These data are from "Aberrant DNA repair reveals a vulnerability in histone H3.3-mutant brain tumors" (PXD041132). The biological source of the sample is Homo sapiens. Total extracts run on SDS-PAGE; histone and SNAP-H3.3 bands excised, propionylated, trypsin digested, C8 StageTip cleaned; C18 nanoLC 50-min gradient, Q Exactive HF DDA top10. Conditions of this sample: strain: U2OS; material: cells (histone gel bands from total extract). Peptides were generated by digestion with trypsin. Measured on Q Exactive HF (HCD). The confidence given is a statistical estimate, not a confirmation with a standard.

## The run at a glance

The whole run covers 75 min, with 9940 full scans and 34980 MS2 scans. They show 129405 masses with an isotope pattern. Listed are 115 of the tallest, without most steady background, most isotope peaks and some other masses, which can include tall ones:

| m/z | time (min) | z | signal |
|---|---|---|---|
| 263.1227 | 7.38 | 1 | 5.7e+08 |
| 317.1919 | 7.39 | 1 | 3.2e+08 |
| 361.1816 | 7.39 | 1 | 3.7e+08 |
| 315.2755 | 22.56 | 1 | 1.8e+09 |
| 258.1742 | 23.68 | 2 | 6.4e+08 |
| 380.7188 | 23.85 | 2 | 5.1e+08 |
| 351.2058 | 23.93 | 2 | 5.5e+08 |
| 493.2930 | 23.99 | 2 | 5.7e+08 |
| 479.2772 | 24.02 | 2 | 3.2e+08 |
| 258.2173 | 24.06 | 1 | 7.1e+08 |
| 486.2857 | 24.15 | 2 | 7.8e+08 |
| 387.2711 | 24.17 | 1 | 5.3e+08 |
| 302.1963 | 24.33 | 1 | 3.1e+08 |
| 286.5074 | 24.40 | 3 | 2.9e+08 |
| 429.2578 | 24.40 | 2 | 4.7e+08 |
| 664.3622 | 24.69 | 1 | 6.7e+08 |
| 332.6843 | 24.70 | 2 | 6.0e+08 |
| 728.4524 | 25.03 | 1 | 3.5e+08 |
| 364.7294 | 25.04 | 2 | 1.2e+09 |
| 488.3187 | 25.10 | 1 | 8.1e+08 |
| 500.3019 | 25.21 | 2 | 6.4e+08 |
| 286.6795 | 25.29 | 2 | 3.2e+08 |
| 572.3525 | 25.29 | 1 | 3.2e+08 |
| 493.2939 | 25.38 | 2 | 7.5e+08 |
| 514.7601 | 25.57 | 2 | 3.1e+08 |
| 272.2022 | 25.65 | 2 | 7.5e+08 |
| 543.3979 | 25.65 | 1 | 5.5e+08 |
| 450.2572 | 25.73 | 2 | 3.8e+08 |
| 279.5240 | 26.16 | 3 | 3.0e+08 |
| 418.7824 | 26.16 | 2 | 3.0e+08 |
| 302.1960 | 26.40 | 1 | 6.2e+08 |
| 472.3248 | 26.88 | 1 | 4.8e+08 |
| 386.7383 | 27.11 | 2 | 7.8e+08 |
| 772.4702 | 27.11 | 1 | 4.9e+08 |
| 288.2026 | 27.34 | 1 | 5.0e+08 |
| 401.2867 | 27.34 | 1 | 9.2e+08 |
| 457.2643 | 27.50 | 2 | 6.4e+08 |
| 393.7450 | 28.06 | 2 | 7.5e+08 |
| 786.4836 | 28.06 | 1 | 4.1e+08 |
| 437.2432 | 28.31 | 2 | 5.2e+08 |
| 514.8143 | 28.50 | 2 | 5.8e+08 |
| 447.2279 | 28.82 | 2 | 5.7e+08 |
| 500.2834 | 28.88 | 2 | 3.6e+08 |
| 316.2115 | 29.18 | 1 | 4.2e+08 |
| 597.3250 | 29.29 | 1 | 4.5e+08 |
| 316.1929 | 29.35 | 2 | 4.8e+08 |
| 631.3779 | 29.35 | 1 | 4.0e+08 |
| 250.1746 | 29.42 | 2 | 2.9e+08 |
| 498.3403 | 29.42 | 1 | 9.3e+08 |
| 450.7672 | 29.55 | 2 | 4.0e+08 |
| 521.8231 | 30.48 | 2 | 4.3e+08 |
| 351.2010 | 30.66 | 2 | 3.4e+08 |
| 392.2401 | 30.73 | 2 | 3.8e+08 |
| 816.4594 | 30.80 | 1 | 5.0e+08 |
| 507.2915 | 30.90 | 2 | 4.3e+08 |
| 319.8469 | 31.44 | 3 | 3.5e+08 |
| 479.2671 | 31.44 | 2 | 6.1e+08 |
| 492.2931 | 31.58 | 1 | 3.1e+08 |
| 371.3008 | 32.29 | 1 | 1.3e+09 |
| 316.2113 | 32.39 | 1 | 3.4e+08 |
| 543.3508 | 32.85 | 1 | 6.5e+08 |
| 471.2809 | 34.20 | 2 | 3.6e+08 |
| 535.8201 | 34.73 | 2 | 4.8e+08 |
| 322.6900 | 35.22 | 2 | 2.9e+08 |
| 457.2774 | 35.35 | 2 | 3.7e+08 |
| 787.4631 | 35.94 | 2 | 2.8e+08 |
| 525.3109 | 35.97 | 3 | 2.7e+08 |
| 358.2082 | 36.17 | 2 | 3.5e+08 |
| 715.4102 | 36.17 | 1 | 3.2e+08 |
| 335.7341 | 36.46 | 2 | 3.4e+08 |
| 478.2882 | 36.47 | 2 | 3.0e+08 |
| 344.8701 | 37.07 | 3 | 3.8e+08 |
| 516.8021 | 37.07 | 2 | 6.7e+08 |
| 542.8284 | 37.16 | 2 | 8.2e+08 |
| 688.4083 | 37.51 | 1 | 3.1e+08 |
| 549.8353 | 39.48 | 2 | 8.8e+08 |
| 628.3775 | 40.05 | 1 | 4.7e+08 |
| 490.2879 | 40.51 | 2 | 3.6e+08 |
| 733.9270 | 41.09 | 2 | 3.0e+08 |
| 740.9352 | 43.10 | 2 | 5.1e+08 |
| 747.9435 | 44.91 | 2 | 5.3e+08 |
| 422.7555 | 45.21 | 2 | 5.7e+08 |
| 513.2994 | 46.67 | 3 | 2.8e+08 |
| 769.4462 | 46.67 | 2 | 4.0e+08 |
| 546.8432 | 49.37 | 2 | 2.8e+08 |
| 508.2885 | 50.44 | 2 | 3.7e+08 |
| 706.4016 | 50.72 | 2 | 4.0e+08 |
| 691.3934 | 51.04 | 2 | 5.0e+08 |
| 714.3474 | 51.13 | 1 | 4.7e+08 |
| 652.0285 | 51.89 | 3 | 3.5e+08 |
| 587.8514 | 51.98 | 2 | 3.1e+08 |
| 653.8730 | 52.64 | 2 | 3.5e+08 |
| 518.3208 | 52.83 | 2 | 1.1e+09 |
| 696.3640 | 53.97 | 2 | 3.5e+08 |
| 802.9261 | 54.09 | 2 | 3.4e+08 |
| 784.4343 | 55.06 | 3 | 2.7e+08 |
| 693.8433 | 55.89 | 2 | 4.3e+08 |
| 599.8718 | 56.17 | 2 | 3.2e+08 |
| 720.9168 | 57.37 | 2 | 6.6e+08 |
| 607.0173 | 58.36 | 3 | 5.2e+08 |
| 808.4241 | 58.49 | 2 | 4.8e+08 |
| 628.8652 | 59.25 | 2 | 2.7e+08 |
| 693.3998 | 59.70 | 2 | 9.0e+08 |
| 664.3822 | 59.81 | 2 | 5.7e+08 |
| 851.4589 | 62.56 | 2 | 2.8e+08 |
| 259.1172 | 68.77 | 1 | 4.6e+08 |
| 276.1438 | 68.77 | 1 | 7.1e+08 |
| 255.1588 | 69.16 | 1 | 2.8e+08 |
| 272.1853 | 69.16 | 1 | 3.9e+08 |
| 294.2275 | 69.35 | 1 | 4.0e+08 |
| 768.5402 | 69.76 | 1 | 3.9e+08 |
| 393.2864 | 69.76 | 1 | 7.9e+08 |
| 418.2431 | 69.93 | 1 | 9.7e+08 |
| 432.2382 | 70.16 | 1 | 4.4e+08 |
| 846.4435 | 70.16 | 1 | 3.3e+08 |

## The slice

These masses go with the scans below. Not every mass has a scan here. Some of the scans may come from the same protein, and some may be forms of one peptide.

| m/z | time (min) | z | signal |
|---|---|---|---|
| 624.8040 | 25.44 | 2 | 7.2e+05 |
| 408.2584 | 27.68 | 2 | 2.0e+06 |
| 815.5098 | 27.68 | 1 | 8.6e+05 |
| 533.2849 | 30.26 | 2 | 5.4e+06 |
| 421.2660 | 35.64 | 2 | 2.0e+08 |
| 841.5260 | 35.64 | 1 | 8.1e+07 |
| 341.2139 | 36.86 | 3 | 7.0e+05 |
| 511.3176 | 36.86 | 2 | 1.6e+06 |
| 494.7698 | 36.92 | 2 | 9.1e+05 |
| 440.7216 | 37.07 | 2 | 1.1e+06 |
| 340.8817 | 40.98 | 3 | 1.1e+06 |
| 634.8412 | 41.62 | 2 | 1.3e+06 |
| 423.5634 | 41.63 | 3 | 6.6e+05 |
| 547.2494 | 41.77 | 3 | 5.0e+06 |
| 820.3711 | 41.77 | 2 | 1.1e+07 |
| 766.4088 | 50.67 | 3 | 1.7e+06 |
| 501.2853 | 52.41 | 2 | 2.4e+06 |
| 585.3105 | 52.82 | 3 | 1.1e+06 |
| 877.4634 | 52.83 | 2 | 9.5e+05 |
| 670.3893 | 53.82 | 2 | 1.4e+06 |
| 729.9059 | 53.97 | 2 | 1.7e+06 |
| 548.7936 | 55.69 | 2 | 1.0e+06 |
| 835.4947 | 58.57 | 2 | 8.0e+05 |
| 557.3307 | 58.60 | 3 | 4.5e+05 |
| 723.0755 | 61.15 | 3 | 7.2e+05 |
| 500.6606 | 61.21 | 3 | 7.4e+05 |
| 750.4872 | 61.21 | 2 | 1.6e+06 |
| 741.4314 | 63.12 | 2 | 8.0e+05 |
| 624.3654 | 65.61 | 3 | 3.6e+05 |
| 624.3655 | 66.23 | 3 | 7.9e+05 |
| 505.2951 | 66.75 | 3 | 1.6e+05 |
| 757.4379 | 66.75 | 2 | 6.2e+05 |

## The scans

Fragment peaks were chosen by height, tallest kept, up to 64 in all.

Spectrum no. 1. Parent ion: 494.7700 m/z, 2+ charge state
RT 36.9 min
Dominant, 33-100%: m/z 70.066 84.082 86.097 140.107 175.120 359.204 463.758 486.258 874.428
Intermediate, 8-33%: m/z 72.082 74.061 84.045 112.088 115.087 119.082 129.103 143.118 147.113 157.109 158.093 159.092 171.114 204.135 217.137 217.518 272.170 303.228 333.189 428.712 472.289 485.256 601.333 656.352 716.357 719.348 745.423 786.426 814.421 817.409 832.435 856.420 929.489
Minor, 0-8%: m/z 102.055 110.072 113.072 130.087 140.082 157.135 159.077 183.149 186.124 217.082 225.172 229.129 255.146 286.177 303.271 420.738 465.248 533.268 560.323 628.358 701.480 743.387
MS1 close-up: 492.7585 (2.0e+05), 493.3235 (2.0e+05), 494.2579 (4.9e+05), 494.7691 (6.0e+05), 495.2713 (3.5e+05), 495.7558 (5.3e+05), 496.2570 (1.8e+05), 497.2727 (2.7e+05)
Suggested sequence: RLWAESAR
Conf.: 99%
Other contenders: none in contention
Source protein: Retinol dehydrogenase 13 (RDH13, Q8NBN7)
Peak assignments: y1 +R 175.120 | y3 +SA 333.189 | y5 +AE 533.268 | y6 +W 719.348 | y7 +L 832.435 | b5 656.352 | b6 +S 743.387 | b7 +A 814.421 | y1-H2O 157.109 | y1-NH3 158.093 | y2-NH3 229.129 | a5 628.358 | a7 786.426 | prec-NH3++ 486.258 | immonium E-H2O 84.045 | immonium L/I 86.097 | immonium E 102.055 | immonium R-NH3 112.088 | immonium W 159.092

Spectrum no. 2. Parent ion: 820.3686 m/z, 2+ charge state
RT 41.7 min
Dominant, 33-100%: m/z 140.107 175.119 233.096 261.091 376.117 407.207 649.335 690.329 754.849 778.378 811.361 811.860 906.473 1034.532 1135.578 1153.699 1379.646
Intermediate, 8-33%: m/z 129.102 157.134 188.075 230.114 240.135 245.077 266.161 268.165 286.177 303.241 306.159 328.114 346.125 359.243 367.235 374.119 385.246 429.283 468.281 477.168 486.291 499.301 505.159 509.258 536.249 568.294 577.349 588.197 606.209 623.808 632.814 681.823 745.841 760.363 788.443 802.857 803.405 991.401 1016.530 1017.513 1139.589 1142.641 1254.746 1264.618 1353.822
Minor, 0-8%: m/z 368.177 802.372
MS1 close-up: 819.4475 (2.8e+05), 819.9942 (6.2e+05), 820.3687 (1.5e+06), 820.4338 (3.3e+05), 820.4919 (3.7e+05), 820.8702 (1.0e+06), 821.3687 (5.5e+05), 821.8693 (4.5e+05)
Suggested sequence: MEDETQKELETMR
Conf.: 99%
Other contenders: none in contention
Source protein: Phosphatidylinositol transfer protein beta isoform (PITPNB, P48739)
Peak assignments: y1 +R 175.119 | y2 +M 306.159 | y3 +T 407.207 | y4 +E 536.249 | y5 +L 649.335 | y6 +E 778.378 | y7 +K 906.473 | y8 +Q 1034.532 | y9 +T 1135.578 | y9++ 568.294 | y10 +E 1264.618 | y10++ 632.814 | y11 +D 1379.646 | y11++ 690.329 | y12++ +E 754.849 | b2 +ME 261.091 | b3 +D 376.117 | b4 +E 505.159 | b5 +T 606.209 | b8 +QKE 991.401 | y6-H2O 760.363 | y8-NH3 1017.513 | y8-NH3++ 509.258 | y10-H2O++ 623.808 | y12-H2O++ 745.841 | b5-H2O 588.197 | a2 233.096 | a4 477.168 | prec-H2O++ 811.361 | prec-NH3++ 811.860 | TQ internal 230.114 | ED internal 245.077 | DET-H2O internal 328.114 | DET internal 346.125 | EDE internal 374.119

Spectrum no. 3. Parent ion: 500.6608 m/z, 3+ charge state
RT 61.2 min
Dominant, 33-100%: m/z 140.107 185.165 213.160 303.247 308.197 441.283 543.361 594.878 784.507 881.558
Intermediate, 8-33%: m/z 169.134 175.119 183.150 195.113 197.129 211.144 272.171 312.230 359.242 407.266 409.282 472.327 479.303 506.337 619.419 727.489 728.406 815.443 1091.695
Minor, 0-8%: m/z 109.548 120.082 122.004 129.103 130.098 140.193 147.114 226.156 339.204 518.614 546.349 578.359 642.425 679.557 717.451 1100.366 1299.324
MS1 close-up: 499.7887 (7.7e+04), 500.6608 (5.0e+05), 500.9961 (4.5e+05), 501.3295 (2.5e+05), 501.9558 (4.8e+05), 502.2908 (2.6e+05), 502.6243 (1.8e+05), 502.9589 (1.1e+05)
Suggested sequence: IVVPPLPGK[Propionyl]ALK[Propionyl]R
Conf.: 90%
Other contenders: none in contention
Source protein: Sorting nexin-12 (SNX12, Q9UMY4)
Peak assignments: y1 +R 175.119 | y2 +K[Propionyl] 359.242 | y3 +L 472.327 | y4 +A 543.361 | y5 +K[Propionyl] 727.489 | y6 +G 784.507 | y7 +P 881.558 | y7++ 441.283 | y9 +PL 1091.695 | y9++ 546.349 | y10++ +P 594.878 | b2 +IV 213.160 | b3 +V 312.230 | b4 +P 409.282 | b5 +P 506.337 | b6 +L 619.419 | a2 185.165 | VP-CO internal 169.134 | PL-CO internal 183.150 | PP internal 195.113 | VP internal 197.129 | PL internal 211.144 | PPL internal 308.197 | PGK[Propionyl] internal 339.204 | VPPL internal 407.266

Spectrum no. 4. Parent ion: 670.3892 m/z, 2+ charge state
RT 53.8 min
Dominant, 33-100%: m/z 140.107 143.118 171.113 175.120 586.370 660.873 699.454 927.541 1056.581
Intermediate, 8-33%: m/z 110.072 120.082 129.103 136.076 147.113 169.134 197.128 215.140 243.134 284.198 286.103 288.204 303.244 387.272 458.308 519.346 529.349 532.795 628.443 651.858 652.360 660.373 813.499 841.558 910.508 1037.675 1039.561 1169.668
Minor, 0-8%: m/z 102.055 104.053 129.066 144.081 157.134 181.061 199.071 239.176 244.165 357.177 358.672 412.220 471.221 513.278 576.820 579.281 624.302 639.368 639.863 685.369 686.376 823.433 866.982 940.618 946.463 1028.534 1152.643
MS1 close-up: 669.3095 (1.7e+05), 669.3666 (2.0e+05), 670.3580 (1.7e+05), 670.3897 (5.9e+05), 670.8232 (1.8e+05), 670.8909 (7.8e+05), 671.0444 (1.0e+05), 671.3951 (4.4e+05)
Suggested sequence: AVLENNLGAAVLR
Conf.: 99%
Other contenders: none in contention
Source protein: Methionine adenosyltransferase 2 subunit beta (MAT2B, Q9NZL9)
Peak assignments: y1 +R 175.120 | y2 +L 288.204 | y3 +V 387.272 | y4 +A 458.308 | y5 +A 529.349 | y6 +G 586.370 | y7 +L 699.454 | y8 +N 813.499 | y9 +N 927.541 | y10 +E 1056.581 | y11 +L 1169.668 | b2 +AV 171.113 | b3 +L 284.198 | y9-NH3 910.508 | y10-NH3 1039.561 | y11-NH3 1152.643 | y11-NH3++ 576.820 | b6-NH3 624.302 | a2 143.118 | GA internal 129.066 | LE-CO internal 215.140 | LE internal 243.134 | LEN internal 357.177 | LENN internal 471.221 | immonium E 102.055

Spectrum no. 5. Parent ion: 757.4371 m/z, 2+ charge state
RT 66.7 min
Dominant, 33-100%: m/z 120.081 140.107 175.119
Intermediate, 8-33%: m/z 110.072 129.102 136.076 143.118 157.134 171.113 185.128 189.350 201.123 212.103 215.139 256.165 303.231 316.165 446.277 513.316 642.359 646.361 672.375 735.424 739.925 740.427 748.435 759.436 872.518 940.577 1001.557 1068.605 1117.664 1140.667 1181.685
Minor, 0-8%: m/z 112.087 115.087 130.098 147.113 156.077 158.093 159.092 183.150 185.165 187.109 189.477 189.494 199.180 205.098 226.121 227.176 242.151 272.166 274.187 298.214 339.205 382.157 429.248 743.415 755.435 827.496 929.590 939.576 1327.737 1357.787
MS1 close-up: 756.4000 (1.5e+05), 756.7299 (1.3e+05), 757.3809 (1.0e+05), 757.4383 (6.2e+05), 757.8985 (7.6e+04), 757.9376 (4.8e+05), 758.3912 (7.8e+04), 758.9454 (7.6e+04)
Suggested sequence: GLSVREILAELTGR
Conf.: 99%
Other contenders: none in contention
Source protein: Pyruvate dehydrogenase E1 component subunit alpha, somatic form, mitochondrial (PDHA1, P08559)
Peak assignments: y1 +R 175.119 | y4 +LTG 446.277 | y6 +AE 646.361 | y7 +L 759.436 | y8 +I 872.518 | y9 +E 1001.557 | y12++ +SVR 672.375 | b2 +GL 171.113 | b5 +SVR 513.316 | b6 +E 642.359 | b7 +I 755.435 | b9 +LA 939.576 | b10 +E 1068.605 | b11 +L 1181.685 | y1-NH3 158.093 | y3-NH3 316.165 | y4-NH3 429.248 | b4-H2O 339.205 | a2 143.118 | prec-H2O++ 748.435 | ILA internal 298.214 | immonium R-NH3 112.087

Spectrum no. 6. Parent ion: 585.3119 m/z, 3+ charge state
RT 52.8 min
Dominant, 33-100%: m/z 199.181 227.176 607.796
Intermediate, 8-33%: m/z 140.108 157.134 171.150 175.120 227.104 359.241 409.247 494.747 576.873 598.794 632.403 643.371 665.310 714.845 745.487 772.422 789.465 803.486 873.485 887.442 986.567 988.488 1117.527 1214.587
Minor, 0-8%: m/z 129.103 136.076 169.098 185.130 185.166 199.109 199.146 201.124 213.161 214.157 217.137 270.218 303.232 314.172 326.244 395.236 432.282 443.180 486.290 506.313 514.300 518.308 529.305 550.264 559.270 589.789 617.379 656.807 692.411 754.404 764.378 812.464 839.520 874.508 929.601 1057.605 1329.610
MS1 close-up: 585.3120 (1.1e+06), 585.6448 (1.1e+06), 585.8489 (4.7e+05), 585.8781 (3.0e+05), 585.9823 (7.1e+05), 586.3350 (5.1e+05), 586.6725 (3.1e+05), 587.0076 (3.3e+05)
Suggested sequence: LLVVDPETDEHFK[Propionyl]R
Conf.: 90%
Other contenders: none in contention
Source protein: Na(+)/H(+) exchange regulatory cofactor NHE-RF2 (NHERF2, Q15599)
Peak assignments: y1 +R 175.120 | y2 +K[Propionyl] 359.241 | y3 +F 506.313 | y4 +H 643.371 | y6 +DE 887.442 | y7 +T 988.488 | y7++ 494.747 | y8 +E 1117.527 | y8++ 559.270 | y9 +P 1214.587 | y9++ 607.796 | y10 +D 1329.610 | y10++ 665.310 | y11++ +V 714.845 | y12++ +V 764.378 | b2 +LL 227.176 | b3 +V 326.244 | y5-H2O 754.404 | y8-H2O++ 550.264 | y9-H2O++ 598.794 | a2 199.181 | VV-CO internal 171.150 | LV-CO internal 185.166 | PE-CO internal 199.109 | VV internal 199.146 | LV internal 213.161 | PE internal 227.104 | VVD internal 314.172 | DPET internal 443.180

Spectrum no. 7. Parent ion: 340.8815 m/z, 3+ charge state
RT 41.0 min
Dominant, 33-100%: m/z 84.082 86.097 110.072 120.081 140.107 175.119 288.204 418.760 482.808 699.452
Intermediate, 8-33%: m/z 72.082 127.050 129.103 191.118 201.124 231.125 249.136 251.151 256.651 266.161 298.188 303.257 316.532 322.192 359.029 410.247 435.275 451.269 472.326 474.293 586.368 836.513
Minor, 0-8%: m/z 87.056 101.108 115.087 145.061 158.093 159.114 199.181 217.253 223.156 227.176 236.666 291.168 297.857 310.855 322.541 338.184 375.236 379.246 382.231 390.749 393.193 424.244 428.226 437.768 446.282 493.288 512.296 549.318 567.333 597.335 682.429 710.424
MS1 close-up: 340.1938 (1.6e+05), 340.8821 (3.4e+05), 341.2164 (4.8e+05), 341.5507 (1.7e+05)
Suggested sequence: K[Propionyl]HLNK[Propionyl]LR
Conf.: 70%
Other contenders: [Propionyl]-KHLNK[Propionyl]LR (20%)
Source protein: Fatty acyl-CoA reductase 1 (FAR1, Q8WVX9)
Peak assignments (first sequence): y1 +R 175.119 | y2 +L 288.204 | y3 +K[Propionyl] 472.326 | y3++ 236.666 | y4 +N 586.368 | y5 +L 699.452 | y6 +H 836.513 | y6++ 418.760 | b2 +K[Propionyl]H 322.192 | b3 +L 435.275 | b4 +N 549.318 | y1-NH3 158.093 | y5-NH3 682.429 | y6-NH3++ 410.247 | HL-CO internal 223.156 | HL internal 251.151 | immonium L/I 86.097 | immonium N 87.056 | immonium H 110.072

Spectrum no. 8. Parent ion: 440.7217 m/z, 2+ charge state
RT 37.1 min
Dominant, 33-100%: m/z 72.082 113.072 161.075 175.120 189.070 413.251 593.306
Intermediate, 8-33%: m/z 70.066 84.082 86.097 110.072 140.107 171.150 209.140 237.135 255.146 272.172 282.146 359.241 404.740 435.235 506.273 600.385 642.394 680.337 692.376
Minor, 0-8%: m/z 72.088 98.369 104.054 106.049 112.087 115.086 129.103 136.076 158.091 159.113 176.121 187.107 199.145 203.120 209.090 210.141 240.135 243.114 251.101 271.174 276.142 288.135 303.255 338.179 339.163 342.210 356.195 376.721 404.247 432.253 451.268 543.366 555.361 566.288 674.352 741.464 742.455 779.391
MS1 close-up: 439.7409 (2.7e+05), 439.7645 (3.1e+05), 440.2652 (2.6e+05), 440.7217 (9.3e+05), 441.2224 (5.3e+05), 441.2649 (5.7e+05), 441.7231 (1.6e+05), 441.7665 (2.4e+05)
Suggested sequence: GMVSAYPR
Conf.: 99%
Other contenders: none in contention
Source protein: DNA replication licensing factor MCM4 (MCM4, P33991)
Peak assignments: y1 +R 175.120 | y2 +P 272.172 | y3 +Y 435.235 | y4 +A 506.273 | y5 +S 593.306 | y6 +V 692.376 | b2 +GM 189.070 | b3 +V 288.135 | y1-NH3 158.091 | y2-NH3 255.146 | y6-NH3++ 338.179 | a2 161.075 | VS-CO internal 159.113 | VS internal 187.107 | immonium P 70.066 | immonium V 72.082 | immonium M 104.054 | immonium R-NH3 112.087 | immonium Y 136.076 | y1 iso1 176.121

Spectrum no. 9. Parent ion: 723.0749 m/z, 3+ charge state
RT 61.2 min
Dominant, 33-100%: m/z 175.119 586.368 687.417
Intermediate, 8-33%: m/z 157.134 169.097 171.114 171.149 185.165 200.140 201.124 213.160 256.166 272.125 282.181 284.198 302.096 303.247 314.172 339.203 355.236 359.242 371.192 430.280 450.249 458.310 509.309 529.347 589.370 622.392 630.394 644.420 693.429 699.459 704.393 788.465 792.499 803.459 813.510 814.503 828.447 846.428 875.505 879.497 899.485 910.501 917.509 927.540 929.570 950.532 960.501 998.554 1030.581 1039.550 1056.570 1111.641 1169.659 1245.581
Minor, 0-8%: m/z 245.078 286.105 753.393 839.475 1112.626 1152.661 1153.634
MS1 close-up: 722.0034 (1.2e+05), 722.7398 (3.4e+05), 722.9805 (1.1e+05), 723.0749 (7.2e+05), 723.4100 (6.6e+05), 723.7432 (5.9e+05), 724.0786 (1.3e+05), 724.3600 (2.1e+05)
Relative to scan 4, this peptide measures about 827.44 Da heavier. Recurring here: scan 4's y1, y4, y5, y6, y7, y9 and y11. Moved by the same mass: scan 4's b2 to 998.554 (b9 here), b3 to 1111.641 (b10 here).
Suggested sequence: TKLDGEK[Propionyl]AVLENNLGAAVLR
Conf.: 85%
Other contenders: anything else (15%)
Source protein: Methionine adenosyltransferase 2 subunit beta (MAT2B, Q9NZL9)
Peak assignments: y1 +R 175.119 | y4 +AVL 458.310 | y5 +A 529.347 | y6 +G 586.368 | y7 +L 699.459 | y9 +NN 927.540 | y11 +LE 1169.659 | b7 828.447 | b8 +A 899.485 | b8++ 450.249 | b9 +V 998.554 | b10 +L 1111.641 | y10-NH3 1039.550 | AVL internal 284.198 | DGE internal 302.096 | K[Propionyl]AV internal 355.236 | GEK[Propionyl] internal 371.192

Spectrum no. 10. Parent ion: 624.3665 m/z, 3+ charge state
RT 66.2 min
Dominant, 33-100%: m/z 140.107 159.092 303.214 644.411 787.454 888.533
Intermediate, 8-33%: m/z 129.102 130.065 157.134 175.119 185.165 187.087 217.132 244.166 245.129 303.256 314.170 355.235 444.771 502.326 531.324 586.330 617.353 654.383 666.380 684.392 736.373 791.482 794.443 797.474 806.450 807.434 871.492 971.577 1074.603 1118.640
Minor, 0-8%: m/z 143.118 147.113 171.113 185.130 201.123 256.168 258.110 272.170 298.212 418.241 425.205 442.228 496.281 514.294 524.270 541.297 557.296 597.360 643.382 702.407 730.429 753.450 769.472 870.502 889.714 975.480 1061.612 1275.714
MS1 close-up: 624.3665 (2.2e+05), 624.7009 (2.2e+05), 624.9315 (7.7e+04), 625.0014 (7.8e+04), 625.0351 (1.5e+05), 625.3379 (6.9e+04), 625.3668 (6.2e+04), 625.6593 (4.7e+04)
Suggested sequence: IGIK[Propionyl]ESLWPFLIDKR
Conf.: 60%
Other contenders: anything else (40%)
Source protein: Methionine adenosyltransferase 2 subunit beta (MAT2B, Q9NZL9), if the peptide is right
Peak assignments: y1 +R 175.119 | y2 +K 303.214 | y3 +D 418.241 | y4 +I 531.324 | y5 +L 644.411 | y6 +F 791.482 | y7 +P 888.533 | y7++ 444.771 | y8 +W 1074.603 | y12++ 794.443 | b2 +IG 171.113 | b5 +IK[Propionyl]E 597.360 | b6 +S 684.392 | b7 +L 797.474 | y4-NH3 514.294 | y7-NH3 871.492 | y14-H2O++ 870.502 | b6-H2O 666.380 | a2 143.118 | SL internal 201.123 | PF-CO internal 217.132 | PF internal 245.129 | IK[Propionyl] internal 298.212 | K[Propionyl]E internal 314.170 | GIK[Propionyl] internal 355.235 | immonium W 159.092

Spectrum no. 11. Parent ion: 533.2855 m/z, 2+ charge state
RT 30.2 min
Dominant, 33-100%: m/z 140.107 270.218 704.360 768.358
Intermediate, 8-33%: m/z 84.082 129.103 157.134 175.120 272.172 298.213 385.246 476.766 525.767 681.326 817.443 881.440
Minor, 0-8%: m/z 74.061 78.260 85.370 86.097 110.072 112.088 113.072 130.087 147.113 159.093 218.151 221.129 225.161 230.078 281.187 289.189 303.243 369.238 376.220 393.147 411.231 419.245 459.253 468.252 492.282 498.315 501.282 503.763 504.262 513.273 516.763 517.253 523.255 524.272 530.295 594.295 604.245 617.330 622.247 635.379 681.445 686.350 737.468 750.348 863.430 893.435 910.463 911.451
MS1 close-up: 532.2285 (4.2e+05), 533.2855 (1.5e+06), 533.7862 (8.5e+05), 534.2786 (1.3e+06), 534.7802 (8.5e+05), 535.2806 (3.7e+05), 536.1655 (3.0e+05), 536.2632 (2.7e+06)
Suggested sequence: K[Propionyl]LSSAM[Oxidation]SAAK
Conf.: 90%
Other contenders: none in contention
Source protein: Malate dehydrogenase, cytoplasmic (MDH1, P40925)
Peak assignments: y1 +K 147.113 | y2 +A 218.151 | y3 +A 289.189 | y4 +S 376.220 | y5 +M[Oxidation] 523.255 | y6 +A 594.295 | y7 +S 681.326 | y8 +S 768.358 | y9 +L 881.440 | b2 +K[Propionyl]L 298.213 | b3 +S 385.246 | y1-H2O 129.103 | y1-NH3 130.087 | y6-CH4SO 530.295 | y7-CH4SO 617.330 | y8-CH4SO 704.360 | y8-H2O 750.348 | y9-CH4SO 817.443 | y9-H2O 863.430 | b2-NH3 281.187 | a1 157.134 | a2 270.218 | prec-CH4SO++ 501.282 | SSAM[Oxidation] internal 393.147 | immonium K-NH3 84.082 | immonium L/I 86.097

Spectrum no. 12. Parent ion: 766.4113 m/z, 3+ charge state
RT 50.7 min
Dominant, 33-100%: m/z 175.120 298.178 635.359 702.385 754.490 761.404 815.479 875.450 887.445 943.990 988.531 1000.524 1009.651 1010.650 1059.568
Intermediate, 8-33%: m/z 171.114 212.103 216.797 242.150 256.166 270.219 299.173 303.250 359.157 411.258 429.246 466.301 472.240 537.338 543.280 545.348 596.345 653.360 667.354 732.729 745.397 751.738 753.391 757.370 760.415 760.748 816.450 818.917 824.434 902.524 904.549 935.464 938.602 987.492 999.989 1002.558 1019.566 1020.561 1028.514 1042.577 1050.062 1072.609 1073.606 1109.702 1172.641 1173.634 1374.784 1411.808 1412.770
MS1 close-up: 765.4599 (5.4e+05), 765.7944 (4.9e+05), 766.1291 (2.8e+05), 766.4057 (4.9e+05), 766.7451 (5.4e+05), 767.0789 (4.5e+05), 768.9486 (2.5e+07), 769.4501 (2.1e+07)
Suggested sequence: TPVLLHDHDERLHEAVFLR
Conf.: 90%
Other contenders: none in contention
Source protein: Aminoacylase-1 (ACY1, Q03154)
Peak assignments: y1 +R 175.120 | y10++ 635.359 | y12++ +HD 761.404 | y13++ +D 818.917 | y14++ +H 887.445 | y15++ +L 943.990 | y16++ +L 1000.524 | y16+++ 667.354 | y17++ +V 1050.062 | y18+++ +P 732.729 | b3 +TPV 298.178 | b4 +L 411.258 | b9 1028.514 | y15-NH3++ 935.464 | a2 171.114 | prec-H2O+++ 760.415 | prec-NH3+++ 760.748
Likely also present: ASAELALGENSEVLK (2+, m/z 765.91): b4 359.157 | b5 472.240 | b6 543.280 | y8 875.450 | y9 988.531 | y10 1059.568

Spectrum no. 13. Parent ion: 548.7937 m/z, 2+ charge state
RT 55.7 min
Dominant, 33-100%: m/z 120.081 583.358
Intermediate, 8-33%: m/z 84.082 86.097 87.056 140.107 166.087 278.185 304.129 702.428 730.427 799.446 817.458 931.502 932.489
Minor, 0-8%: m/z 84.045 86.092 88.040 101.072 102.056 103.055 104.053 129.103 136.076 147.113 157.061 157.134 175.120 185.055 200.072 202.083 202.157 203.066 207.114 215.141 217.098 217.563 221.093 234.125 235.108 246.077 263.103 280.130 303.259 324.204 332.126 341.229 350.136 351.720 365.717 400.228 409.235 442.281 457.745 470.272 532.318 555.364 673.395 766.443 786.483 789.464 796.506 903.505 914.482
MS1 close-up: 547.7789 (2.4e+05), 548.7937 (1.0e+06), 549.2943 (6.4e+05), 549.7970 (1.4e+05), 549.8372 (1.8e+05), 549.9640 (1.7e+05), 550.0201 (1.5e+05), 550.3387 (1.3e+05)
Suggested sequence: K[Propionyl]REIFSNF
Conf.: 65%
Other contenders: [Propionyl]-KREIFSNF (20%); anything else (15%)
Source protein: Na(+)/H(+) exchange regulatory cofactor NHE-RF2 (NHERF2, Q15599)
Peak assignments (first sequence): y1 +F 166.087 | y2 +N 280.130 | b2 +K[Propionyl]R 341.229 | b3 +E 470.272 | b4 +I 583.358 | b5 +F 730.427 | b5++ 365.717 | b6 +S 817.458 | b6++ 409.235 | b7 +N 931.502 | y2-NH3 263.103 | y3-NH3 350.136 | b2-NH3 324.204 | b6-H2O 799.446 | b6-H2O++ 400.228 | b7-NH3 914.482 | b7-NH3++ 457.745 | a1 157.134 | a3 442.281 | a4 555.364 | a5 702.428 | a6 789.464 | a7 903.505 | SN internal 202.083 | FS-CO internal 207.114 | FS-H2O internal 217.098 | FS internal 235.108 | immonium E-H2O 84.045 | immonium L/I 86.097 | immonium N 87.056 | immonium E 102.056 | immonium F 120.081

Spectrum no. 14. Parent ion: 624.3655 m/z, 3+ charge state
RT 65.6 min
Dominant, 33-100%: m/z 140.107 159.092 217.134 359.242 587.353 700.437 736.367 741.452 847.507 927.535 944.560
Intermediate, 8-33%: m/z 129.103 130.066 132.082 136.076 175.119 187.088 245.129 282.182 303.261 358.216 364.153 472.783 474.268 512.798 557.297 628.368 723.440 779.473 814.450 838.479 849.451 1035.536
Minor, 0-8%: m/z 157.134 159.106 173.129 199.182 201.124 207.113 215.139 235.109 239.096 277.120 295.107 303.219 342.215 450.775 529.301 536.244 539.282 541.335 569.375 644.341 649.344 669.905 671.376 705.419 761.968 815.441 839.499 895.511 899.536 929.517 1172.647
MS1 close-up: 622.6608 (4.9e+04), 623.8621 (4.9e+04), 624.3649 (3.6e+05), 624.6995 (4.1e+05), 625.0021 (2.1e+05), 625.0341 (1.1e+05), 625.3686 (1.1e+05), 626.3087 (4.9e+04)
Suggested sequence: IGIKESLWPFLIDK[Propionyl]R
Conf.: 90%
Other contenders: none in contention
Source protein: Methionine adenosyltransferase 2 subunit beta (MAT2B, Q9NZL9)
Peak assignments: y1 +R 175.119 | y2 +K[Propionyl] 359.242 | y3 +D 474.268 | y4 +I 587.353 | y5 +L 700.437 | y6 +F 847.507 | y7 +P 944.560 | y7++ 472.783 | b5 541.335 | b6 +S 628.368 | b7 +L 741.452 | b8 +W 927.535 | b9++ +P 512.798 | y2-NH3 342.215 | b7-H2O 723.440 | a8 899.536 | SL-CO internal 173.129 | SL internal 201.124 | PF-CO internal 217.134 | PF internal 245.129 | PFL internal 358.216 | immonium W 159.092

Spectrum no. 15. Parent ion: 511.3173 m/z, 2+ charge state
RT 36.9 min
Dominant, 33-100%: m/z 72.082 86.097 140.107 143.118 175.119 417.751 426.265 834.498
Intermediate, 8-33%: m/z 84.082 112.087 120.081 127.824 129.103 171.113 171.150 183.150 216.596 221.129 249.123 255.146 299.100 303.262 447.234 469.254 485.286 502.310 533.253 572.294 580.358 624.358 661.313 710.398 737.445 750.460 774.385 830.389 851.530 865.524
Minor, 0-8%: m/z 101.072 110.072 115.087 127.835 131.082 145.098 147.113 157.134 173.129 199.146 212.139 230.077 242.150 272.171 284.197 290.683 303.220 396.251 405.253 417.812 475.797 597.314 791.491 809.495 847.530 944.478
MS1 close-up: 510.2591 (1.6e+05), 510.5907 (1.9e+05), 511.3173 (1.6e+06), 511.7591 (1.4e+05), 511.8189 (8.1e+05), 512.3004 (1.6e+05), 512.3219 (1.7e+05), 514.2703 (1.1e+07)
Suggested sequence: AVPIRVNPR
Conf.: 90%
Other contenders: none in contention
Source protein: DNA replication licensing factor MCM4 (MCM4, P33991)
Peak assignments: y1 +R 175.119 | y2 +P 272.171 | y4 +VN 485.286 | y7 +PIR 851.530 | y7++ 426.265 | y8++ +V 475.797 | b2 +AV 171.113 | b7 750.460 | b8 +P 847.530 | y2-NH3 255.146 | y5-NH3 624.358 | y6-NH3 737.445 | y7-NH3 834.498 | y7-NH3++ 417.751 | a2 143.118 | prec-H2O++ 502.310 | PIRVN internal 580.358 | immonium V 72.082 | immonium L/I 86.097 | immonium R-NH3 112.087

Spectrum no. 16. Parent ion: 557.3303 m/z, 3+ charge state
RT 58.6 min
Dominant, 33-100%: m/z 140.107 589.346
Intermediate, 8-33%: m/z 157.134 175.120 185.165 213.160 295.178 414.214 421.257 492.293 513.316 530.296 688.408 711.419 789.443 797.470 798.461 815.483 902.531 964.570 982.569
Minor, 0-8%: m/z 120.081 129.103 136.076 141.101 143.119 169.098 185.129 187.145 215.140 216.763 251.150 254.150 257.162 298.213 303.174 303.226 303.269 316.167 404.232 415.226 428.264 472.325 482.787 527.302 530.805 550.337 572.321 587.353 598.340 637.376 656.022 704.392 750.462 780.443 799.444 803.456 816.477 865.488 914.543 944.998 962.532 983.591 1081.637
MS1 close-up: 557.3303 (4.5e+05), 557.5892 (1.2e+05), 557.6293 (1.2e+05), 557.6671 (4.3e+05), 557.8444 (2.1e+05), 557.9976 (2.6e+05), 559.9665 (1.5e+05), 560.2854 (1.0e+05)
Suggested sequence: IYHLK[Propionyl]SK[Propionyl]VPAFVR
Conf.: 90%
Other contenders: none in contention
Source protein: Phosphatidylinositol transfer protein beta isoform (PITPNB, P48739)
Peak assignments: y1 +R 175.120 | y3 +FV 421.257 | y4 +A 492.293 | y5 +P 589.346 | y5++ 295.178 | y6 +V 688.408 | b3 +IYH 414.214 | b4 +L 527.302 | b5 +K[Propionyl] 711.419 | b6 +S 798.461 | b7 +K[Propionyl] 982.569 | b8 +V 1081.637 | y2-NH3 257.162 | y3-NH3 404.232 | y5-NH3 572.321 | y7-NH3++ 428.264 | b6-H2O 780.443 | b7-H2O 964.570 | b7-H2O++ 482.787 | PA-CO internal 141.101 | PA internal 169.098 | HL internal 251.150 | LK[Propionyl] internal 298.213 | PAF internal 316.167 | YHLK[Propionyl] internal 598.340 | immonium F 120.081 | immonium Y 136.076

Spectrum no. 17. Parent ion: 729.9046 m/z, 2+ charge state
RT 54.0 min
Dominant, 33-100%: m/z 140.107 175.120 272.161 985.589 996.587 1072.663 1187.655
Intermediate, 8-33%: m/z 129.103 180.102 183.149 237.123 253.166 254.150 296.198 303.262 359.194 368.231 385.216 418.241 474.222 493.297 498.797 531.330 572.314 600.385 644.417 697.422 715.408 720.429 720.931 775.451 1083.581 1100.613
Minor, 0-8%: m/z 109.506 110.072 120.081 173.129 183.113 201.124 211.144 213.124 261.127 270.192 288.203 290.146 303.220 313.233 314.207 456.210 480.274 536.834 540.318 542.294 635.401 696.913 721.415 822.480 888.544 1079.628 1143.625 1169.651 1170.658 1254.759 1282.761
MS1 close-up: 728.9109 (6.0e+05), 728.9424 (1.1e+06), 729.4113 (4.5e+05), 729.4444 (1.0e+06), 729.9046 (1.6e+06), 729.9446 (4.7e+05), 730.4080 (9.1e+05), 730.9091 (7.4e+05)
Suggested sequence: SK[Propionyl]SDPIMLLKDR
Conf.: 90%
Other contenders: none in contention
Source protein: Pyruvate dehydrogenase E1 component subunit alpha, somatic form, mitochondrial (PDHA1, P08559)
Peak assignments: y1 +R 175.120 | y2 +D 290.146 | y3 +K 418.241 | y4 +L 531.330 | y5 +L 644.417 | y6 +M 775.451 | y7 +I 888.544 | y8 +P 985.589 | y8++ 493.297 | y9 +D 1100.613 | y10 +S 1187.655 | b2 +SK[Propionyl] 272.161 | b3 +S 359.194 | b4 +D 474.222 | b10 1169.651 | y9-NH3 1083.581 | y9-NH3++ 542.294 | b2-H2O 254.150 | b4-H2O 456.210 | PI-CO internal 183.149 | PI internal 211.144 | b10 iso1 1170.658

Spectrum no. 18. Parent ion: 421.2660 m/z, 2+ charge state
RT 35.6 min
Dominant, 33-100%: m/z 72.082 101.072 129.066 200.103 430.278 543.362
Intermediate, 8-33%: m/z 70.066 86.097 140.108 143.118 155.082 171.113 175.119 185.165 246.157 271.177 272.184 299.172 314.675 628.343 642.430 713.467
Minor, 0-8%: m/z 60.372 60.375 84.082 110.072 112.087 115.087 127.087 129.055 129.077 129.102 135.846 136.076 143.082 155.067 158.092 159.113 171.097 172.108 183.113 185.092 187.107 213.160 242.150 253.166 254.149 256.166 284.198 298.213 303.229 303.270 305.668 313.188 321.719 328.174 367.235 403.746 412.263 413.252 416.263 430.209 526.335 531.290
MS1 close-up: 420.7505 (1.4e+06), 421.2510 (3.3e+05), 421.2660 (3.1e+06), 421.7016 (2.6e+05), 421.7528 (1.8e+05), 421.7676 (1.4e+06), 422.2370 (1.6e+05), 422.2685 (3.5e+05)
Suggested sequence: GAAVIK[Propionyl]AR
Conf.: 90%
Other contenders: none in contention
Source protein: Malate dehydrogenase, cytoplasmic (MDH1, P40925)
Peak assignments: y1 +R 175.119 | y2 +A 246.157 | y3 +K[Propionyl] 430.278 | y4 +I 543.362 | y4++ 272.184 | y5 +V 642.430 | y5++ 321.719 | y6 +A 713.467 | b2 +GA 129.066 | b3 +A 200.103 | b4 +V 299.172 | y1-NH3 158.092 | y3-NH3 413.252 | y4-NH3 526.335 | a2 101.072 | a3 172.108 | a4 271.177 | AA-CO internal 115.087 | AA internal 143.082 | AV-CO internal 143.118 | AV internal 171.113 | VI-CO internal 185.165 | VI internal 213.160 | AAV internal 242.150 | K[Propionyl]A internal 256.166 | AVI internal 284.198 | IK[Propionyl] internal 298.213 | immonium V 72.082 | immonium L/I 86.097 | immonium R-NH3 112.087

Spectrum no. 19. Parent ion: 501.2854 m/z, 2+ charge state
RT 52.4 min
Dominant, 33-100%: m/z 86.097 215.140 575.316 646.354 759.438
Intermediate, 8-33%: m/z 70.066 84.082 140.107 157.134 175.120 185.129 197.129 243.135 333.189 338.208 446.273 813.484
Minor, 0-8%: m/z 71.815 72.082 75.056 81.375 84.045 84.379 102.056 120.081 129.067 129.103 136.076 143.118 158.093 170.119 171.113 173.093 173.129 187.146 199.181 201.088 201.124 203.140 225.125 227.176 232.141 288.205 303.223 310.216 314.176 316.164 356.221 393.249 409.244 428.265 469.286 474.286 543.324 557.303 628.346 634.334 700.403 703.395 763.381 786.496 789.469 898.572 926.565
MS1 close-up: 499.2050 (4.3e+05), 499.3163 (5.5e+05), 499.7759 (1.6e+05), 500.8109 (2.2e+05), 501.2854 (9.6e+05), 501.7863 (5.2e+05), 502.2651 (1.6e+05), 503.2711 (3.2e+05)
Against scan 5, this peptide measures about 512.30 Da lighter. Recurring here: that scan's y1, y4, y6 and y7. Moved by the same mass: that scan's b7 to 243.135 (b2 here).
Suggested sequence: EILAELTGR
Conf.: 99%
Other contenders: none in contention
Source protein: Pyruvate dehydrogenase E1 component subunit alpha, somatic form, mitochondrial (PDHA1, P08559)
Peak assignments: y1 +R 175.120 | y2 +G 232.141 | y3 +T 333.189 | y4 +L 446.273 | y5 +E 575.316 | y6 +A 646.354 | y7 +L 759.438 | b2 +EI 243.135 | b3 +L 356.221 | y1-NH3 158.093 | y3-NH3 316.164 | y4-H2O 428.265 | y5-H2O 557.303 | y6-H2O 628.346 | b2-H2O 225.125 | b3-H2O 338.208 | b4-H2O 409.244 | a1 102.056 | a2 215.140 | LA-CO internal 157.134 | AE-CO internal 173.093 | LA internal 185.129 | IL-CO internal 199.181 | AE internal 201.088 | IL internal 227.176 | immonium E-H2O 84.045 | immonium L/I 86.097

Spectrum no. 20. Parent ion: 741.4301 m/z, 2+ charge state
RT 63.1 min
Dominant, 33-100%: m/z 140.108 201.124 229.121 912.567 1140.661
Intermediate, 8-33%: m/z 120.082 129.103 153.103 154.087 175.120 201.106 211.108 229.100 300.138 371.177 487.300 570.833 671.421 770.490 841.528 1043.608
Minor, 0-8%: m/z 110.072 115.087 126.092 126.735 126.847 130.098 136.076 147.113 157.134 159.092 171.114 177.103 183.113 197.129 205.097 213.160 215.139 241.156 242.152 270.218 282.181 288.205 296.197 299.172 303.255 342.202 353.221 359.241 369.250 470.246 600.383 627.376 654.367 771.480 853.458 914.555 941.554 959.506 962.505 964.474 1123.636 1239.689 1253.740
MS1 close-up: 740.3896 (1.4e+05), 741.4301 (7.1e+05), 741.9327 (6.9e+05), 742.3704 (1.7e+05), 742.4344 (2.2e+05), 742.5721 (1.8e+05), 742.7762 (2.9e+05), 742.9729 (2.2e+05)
Suggested sequence: EVIPMAAVK[Propionyl]QALR
Conf.: 90%
Other contenders: none in contention
Source protein: Bcl-2-like protein 1 (BCL2L1, Q07817)
Peak assignments: y1 +R 175.120 | y2 +L 288.205 | y3 +A 359.241 | y4 +Q 487.300 | y5 +K[Propionyl] 671.421 | y6 +V 770.490 | y7 +A 841.528 | y8 +A 912.567 | y9 +M 1043.608 | y10 +P 1140.661 | y10++ 570.833 | y11 +I 1253.740 | y11++ 627.376 | b2 +EV 229.121 | b3 +I 342.202 | b2-H2O 211.108 | a2 201.124 | AV internal 171.114 | PM-CO internal 201.106 | VI internal 213.160 | PM internal 229.100 | AAV internal 242.152 | PMA internal 300.138 | PMAA internal 371.177 | PMAAV internal 470.246 | PMAAVK[Propionyl] internal 654.367

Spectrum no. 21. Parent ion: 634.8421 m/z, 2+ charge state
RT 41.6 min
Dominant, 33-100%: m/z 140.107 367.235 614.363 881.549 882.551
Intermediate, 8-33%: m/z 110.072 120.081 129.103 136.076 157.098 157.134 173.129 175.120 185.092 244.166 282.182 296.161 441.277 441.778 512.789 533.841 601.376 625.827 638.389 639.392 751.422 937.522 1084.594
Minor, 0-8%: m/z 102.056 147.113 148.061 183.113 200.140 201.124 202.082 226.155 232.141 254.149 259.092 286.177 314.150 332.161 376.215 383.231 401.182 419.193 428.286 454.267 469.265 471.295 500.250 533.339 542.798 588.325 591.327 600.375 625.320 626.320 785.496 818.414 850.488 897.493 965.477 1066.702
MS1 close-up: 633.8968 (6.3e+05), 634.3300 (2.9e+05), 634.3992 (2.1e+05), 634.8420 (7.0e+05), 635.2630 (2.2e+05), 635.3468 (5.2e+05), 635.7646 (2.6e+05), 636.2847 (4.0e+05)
Suggested sequence: SPFSVHPK[Propionyl]TGR
Conf.: 85%
Other contenders: anything else (15%)
Source protein: DNA primase small subunit (PRIM1, P49642)
Peak assignments: y1 +R 175.120 | y2 +G 232.141 | y5 +PK[Propionyl]T 614.363 | y6 +H 751.422 | y6++ 376.215 | y7 +V 850.488 | y8 +S 937.522 | y8++ 469.265 | y9 +F 1084.594 | y9++ 542.798 | y10++ +P 591.327 | b2 +SP 185.092 | b3 +F 332.161 | b4 +S 419.193 | b3-H2O 314.150 | b4-H2O 401.182 | b5-H2O 500.250 | a2 157.098 | PK[Propionyl]T internal 383.231 | immonium H 110.072 | immonium F 120.081

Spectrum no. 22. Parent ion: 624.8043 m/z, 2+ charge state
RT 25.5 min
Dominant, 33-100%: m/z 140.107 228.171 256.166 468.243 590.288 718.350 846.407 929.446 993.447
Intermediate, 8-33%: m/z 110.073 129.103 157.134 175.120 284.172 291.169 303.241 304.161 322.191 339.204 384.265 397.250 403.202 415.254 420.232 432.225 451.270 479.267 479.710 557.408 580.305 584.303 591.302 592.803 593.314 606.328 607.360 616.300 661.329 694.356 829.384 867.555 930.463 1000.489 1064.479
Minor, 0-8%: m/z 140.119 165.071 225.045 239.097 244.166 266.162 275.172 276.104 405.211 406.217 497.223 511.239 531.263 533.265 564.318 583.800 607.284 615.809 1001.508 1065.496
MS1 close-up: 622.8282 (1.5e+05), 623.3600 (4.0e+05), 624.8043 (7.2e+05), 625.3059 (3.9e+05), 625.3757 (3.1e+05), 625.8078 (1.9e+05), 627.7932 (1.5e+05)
Suggested sequence: K[Propionyl]AM[Oxidation]QGAGTQER
Conf.: 85%
Other contenders: anything else (15%)
Source protein: Annexin A7 (ANXA7, P20073)
Peak assignments: y1 +R 175.120 | y2 +E 304.161 | y3 +Q 432.225 | y4 +T 533.265 | y5 +G 590.288 | y6 +A 661.329 | y7 +G 718.350 | y8 +Q 846.407 | y9 +M[Oxidation] 993.447 | y9++ 497.223 | y10 +A 1064.479 | b2 +K[Propionyl]A 256.166 | b3 +M[Oxidation] 403.202 | b4 +Q 531.263 | y8-NH3 829.384 | y9-CH4SO 929.446 | y10-CH4SO 1000.489 | b3-CH4SO 339.204 | a1 157.134 | a2 228.171 | prec-CH4SO++ 592.803 | prec-H2O++ 615.809 | prec-NH3++ 616.300 | M[Oxidation]Q internal 276.104

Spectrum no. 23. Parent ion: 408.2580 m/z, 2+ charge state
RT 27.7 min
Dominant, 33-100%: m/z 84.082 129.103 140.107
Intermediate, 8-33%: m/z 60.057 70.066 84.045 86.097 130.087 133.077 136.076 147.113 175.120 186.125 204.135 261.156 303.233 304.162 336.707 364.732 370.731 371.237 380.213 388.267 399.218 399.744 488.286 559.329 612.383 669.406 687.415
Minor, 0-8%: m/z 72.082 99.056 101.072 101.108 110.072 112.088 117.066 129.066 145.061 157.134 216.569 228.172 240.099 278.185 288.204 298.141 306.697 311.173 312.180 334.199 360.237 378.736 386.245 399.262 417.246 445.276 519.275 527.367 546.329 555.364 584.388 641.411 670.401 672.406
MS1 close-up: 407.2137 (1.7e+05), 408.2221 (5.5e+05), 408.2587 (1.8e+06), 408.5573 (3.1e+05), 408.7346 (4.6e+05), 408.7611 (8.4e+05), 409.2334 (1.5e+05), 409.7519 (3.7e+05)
Suggested sequence: KKNLAGGK
Conf.: 99%
Other contenders: none in contention
Source protein: Zinc finger protein 512B (ZNF512B, Q96KM6)
Peak assignments: y1 +K 147.113 | y2 +G 204.135 | y3 +G 261.156 | y5 +LA 445.276 | y7 +KN 687.415 | b3 +KKN 371.237 | b5 +LA 555.364 | b5++ 278.185 | b6 +G 612.383 | b6++ 306.697 | b7 +G 669.406 | y1-H2O 129.103 | y1-NH3 130.087 | y2-H2O 186.125 | a1 101.108 | a5 527.367 | a6 584.388 | a7 641.411 | prec-NH3++ 399.744 | immonium K-NH3 84.082 | immonium L/I 86.097

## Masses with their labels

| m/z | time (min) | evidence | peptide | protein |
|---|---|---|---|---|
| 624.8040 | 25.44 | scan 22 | K[Propionyl]AM[Oxidation]QGAGTQER | ANXA7 |
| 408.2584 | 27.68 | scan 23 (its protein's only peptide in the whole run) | KKNLAGGK | ZNF512B (rests on one peptide) |
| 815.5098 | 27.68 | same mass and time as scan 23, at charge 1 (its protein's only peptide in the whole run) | KKNLAGGK | ZNF512B (rests on one peptide) |
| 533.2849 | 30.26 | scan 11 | K[Propionyl]LSSAM[Oxidation]SAAK | MDH1 |
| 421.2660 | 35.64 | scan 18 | GAAVIK[Propionyl]AR | MDH1 |
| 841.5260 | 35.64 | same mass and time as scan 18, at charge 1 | GAAVIK[Propionyl]AR | MDH1 |
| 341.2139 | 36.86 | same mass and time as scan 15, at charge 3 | AVPIRVNPR | MCM4 |
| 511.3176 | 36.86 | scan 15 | AVPIRVNPR | MCM4 |
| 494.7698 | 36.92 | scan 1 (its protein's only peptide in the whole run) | RLWAESAR | RDH13 (rests on one peptide) |
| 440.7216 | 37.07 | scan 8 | GMVSAYPR | MCM4 |
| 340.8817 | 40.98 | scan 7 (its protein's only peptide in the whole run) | K[Propionyl]HLNK[Propionyl]LR (site uncertain) | FAR1 (rests on one peptide) |
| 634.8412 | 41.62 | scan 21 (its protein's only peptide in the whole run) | SPFSVHPK[Propionyl]TGR | PRIM1 (rests on one peptide) |
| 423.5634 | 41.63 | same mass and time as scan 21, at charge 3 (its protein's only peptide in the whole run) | SPFSVHPK[Propionyl]TGR | PRIM1 (rests on one peptide) |
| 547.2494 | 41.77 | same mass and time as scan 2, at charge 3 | MEDETQKELETMR | PITPNB |
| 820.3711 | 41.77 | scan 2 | MEDETQKELETMR | PITPNB |
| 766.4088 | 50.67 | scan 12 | TPVLLHDHDERLHEAVFLR | ACY1 |
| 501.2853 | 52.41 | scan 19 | EILAELTGR | PDHA1 |
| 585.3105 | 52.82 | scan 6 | LLVVDPETDEHFK[Propionyl]R | NHERF2 |
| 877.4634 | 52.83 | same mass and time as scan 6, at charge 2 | LLVVDPETDEHFK[Propionyl]R | NHERF2 |
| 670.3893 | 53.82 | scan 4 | AVLENNLGAAVLR | MAT2B |
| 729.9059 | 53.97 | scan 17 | SK[Propionyl]SDPIMLLKDR | PDHA1 |
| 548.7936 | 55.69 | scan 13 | K[Propionyl]REIFSNF (site uncertain) | NHERF2 |
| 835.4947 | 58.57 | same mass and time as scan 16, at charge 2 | IYHLK[Propionyl]SK[Propionyl]VPAFVR | PITPNB |
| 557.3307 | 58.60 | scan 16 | IYHLK[Propionyl]SK[Propionyl]VPAFVR | PITPNB |
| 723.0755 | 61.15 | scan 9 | TKLDGEK[Propionyl]AVLENNLGAAVLR | MAT2B |
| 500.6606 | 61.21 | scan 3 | IVVPPLPGK[Propionyl]ALK[Propionyl]R | SNX12 |
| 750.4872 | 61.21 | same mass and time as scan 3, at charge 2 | IVVPPLPGK[Propionyl]ALK[Propionyl]R | SNX12 |
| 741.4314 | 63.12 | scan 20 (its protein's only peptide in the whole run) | EVIPMAAVK[Propionyl]QALR | BCL2L1 (rests on one peptide) |
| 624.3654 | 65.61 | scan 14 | IGIKESLWPFLIDK[Propionyl]R | MAT2B |
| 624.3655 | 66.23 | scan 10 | IGIK[Propionyl]ESLWPFLIDKR (uncertain) | MAT2B, if the peptide is right |
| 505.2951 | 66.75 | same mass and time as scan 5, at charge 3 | GLSVREILAELTGR | PDHA1 |
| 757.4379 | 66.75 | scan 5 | GLSVREILAELTGR | PDHA1 |

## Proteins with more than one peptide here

- Scans 2 and 16: 2 peptides of Phosphatidylinositol transfer protein beta isoform (PITPNB, P48739). These scans cover residues 61-73 and 246-258 of its 271 residues.
- Scans 4, 9 and 14: 3 peptides of Methionine adenosyltransferase 2 subunit beta (MAT2B, Q9NZL9). These scans cover residues 162-181 and 313-327 of its 334 residues. Scan 10 may belong here too.
- Scans 5, 17 and 19: 3 peptides of Pyruvate dehydrogenase E1 component subunit alpha, somatic form, mitochondrial (PDHA1, P08559). These scans cover residues 128-141 and 312-323 of its 390 residues.
- Scans 6 and 13: 2 peptides of Na(+)/H(+) exchange regulatory cofactor NHE-RF2 (NHERF2, Q15599). These scans cover residues 225-238 and 330-337 of its 337 residues.
- Scans 8 and 15: 2 peptides of DNA replication licensing factor MCM4 (MCM4, P33991). These scans cover residues 396-404 and 725-732 of its 863 residues.
- Scans 11 and 18: 2 peptides of Malate dehydrogenase, cytoplasmic (MDH1, P40925). These scans cover residues 231-248 of its 334 residues.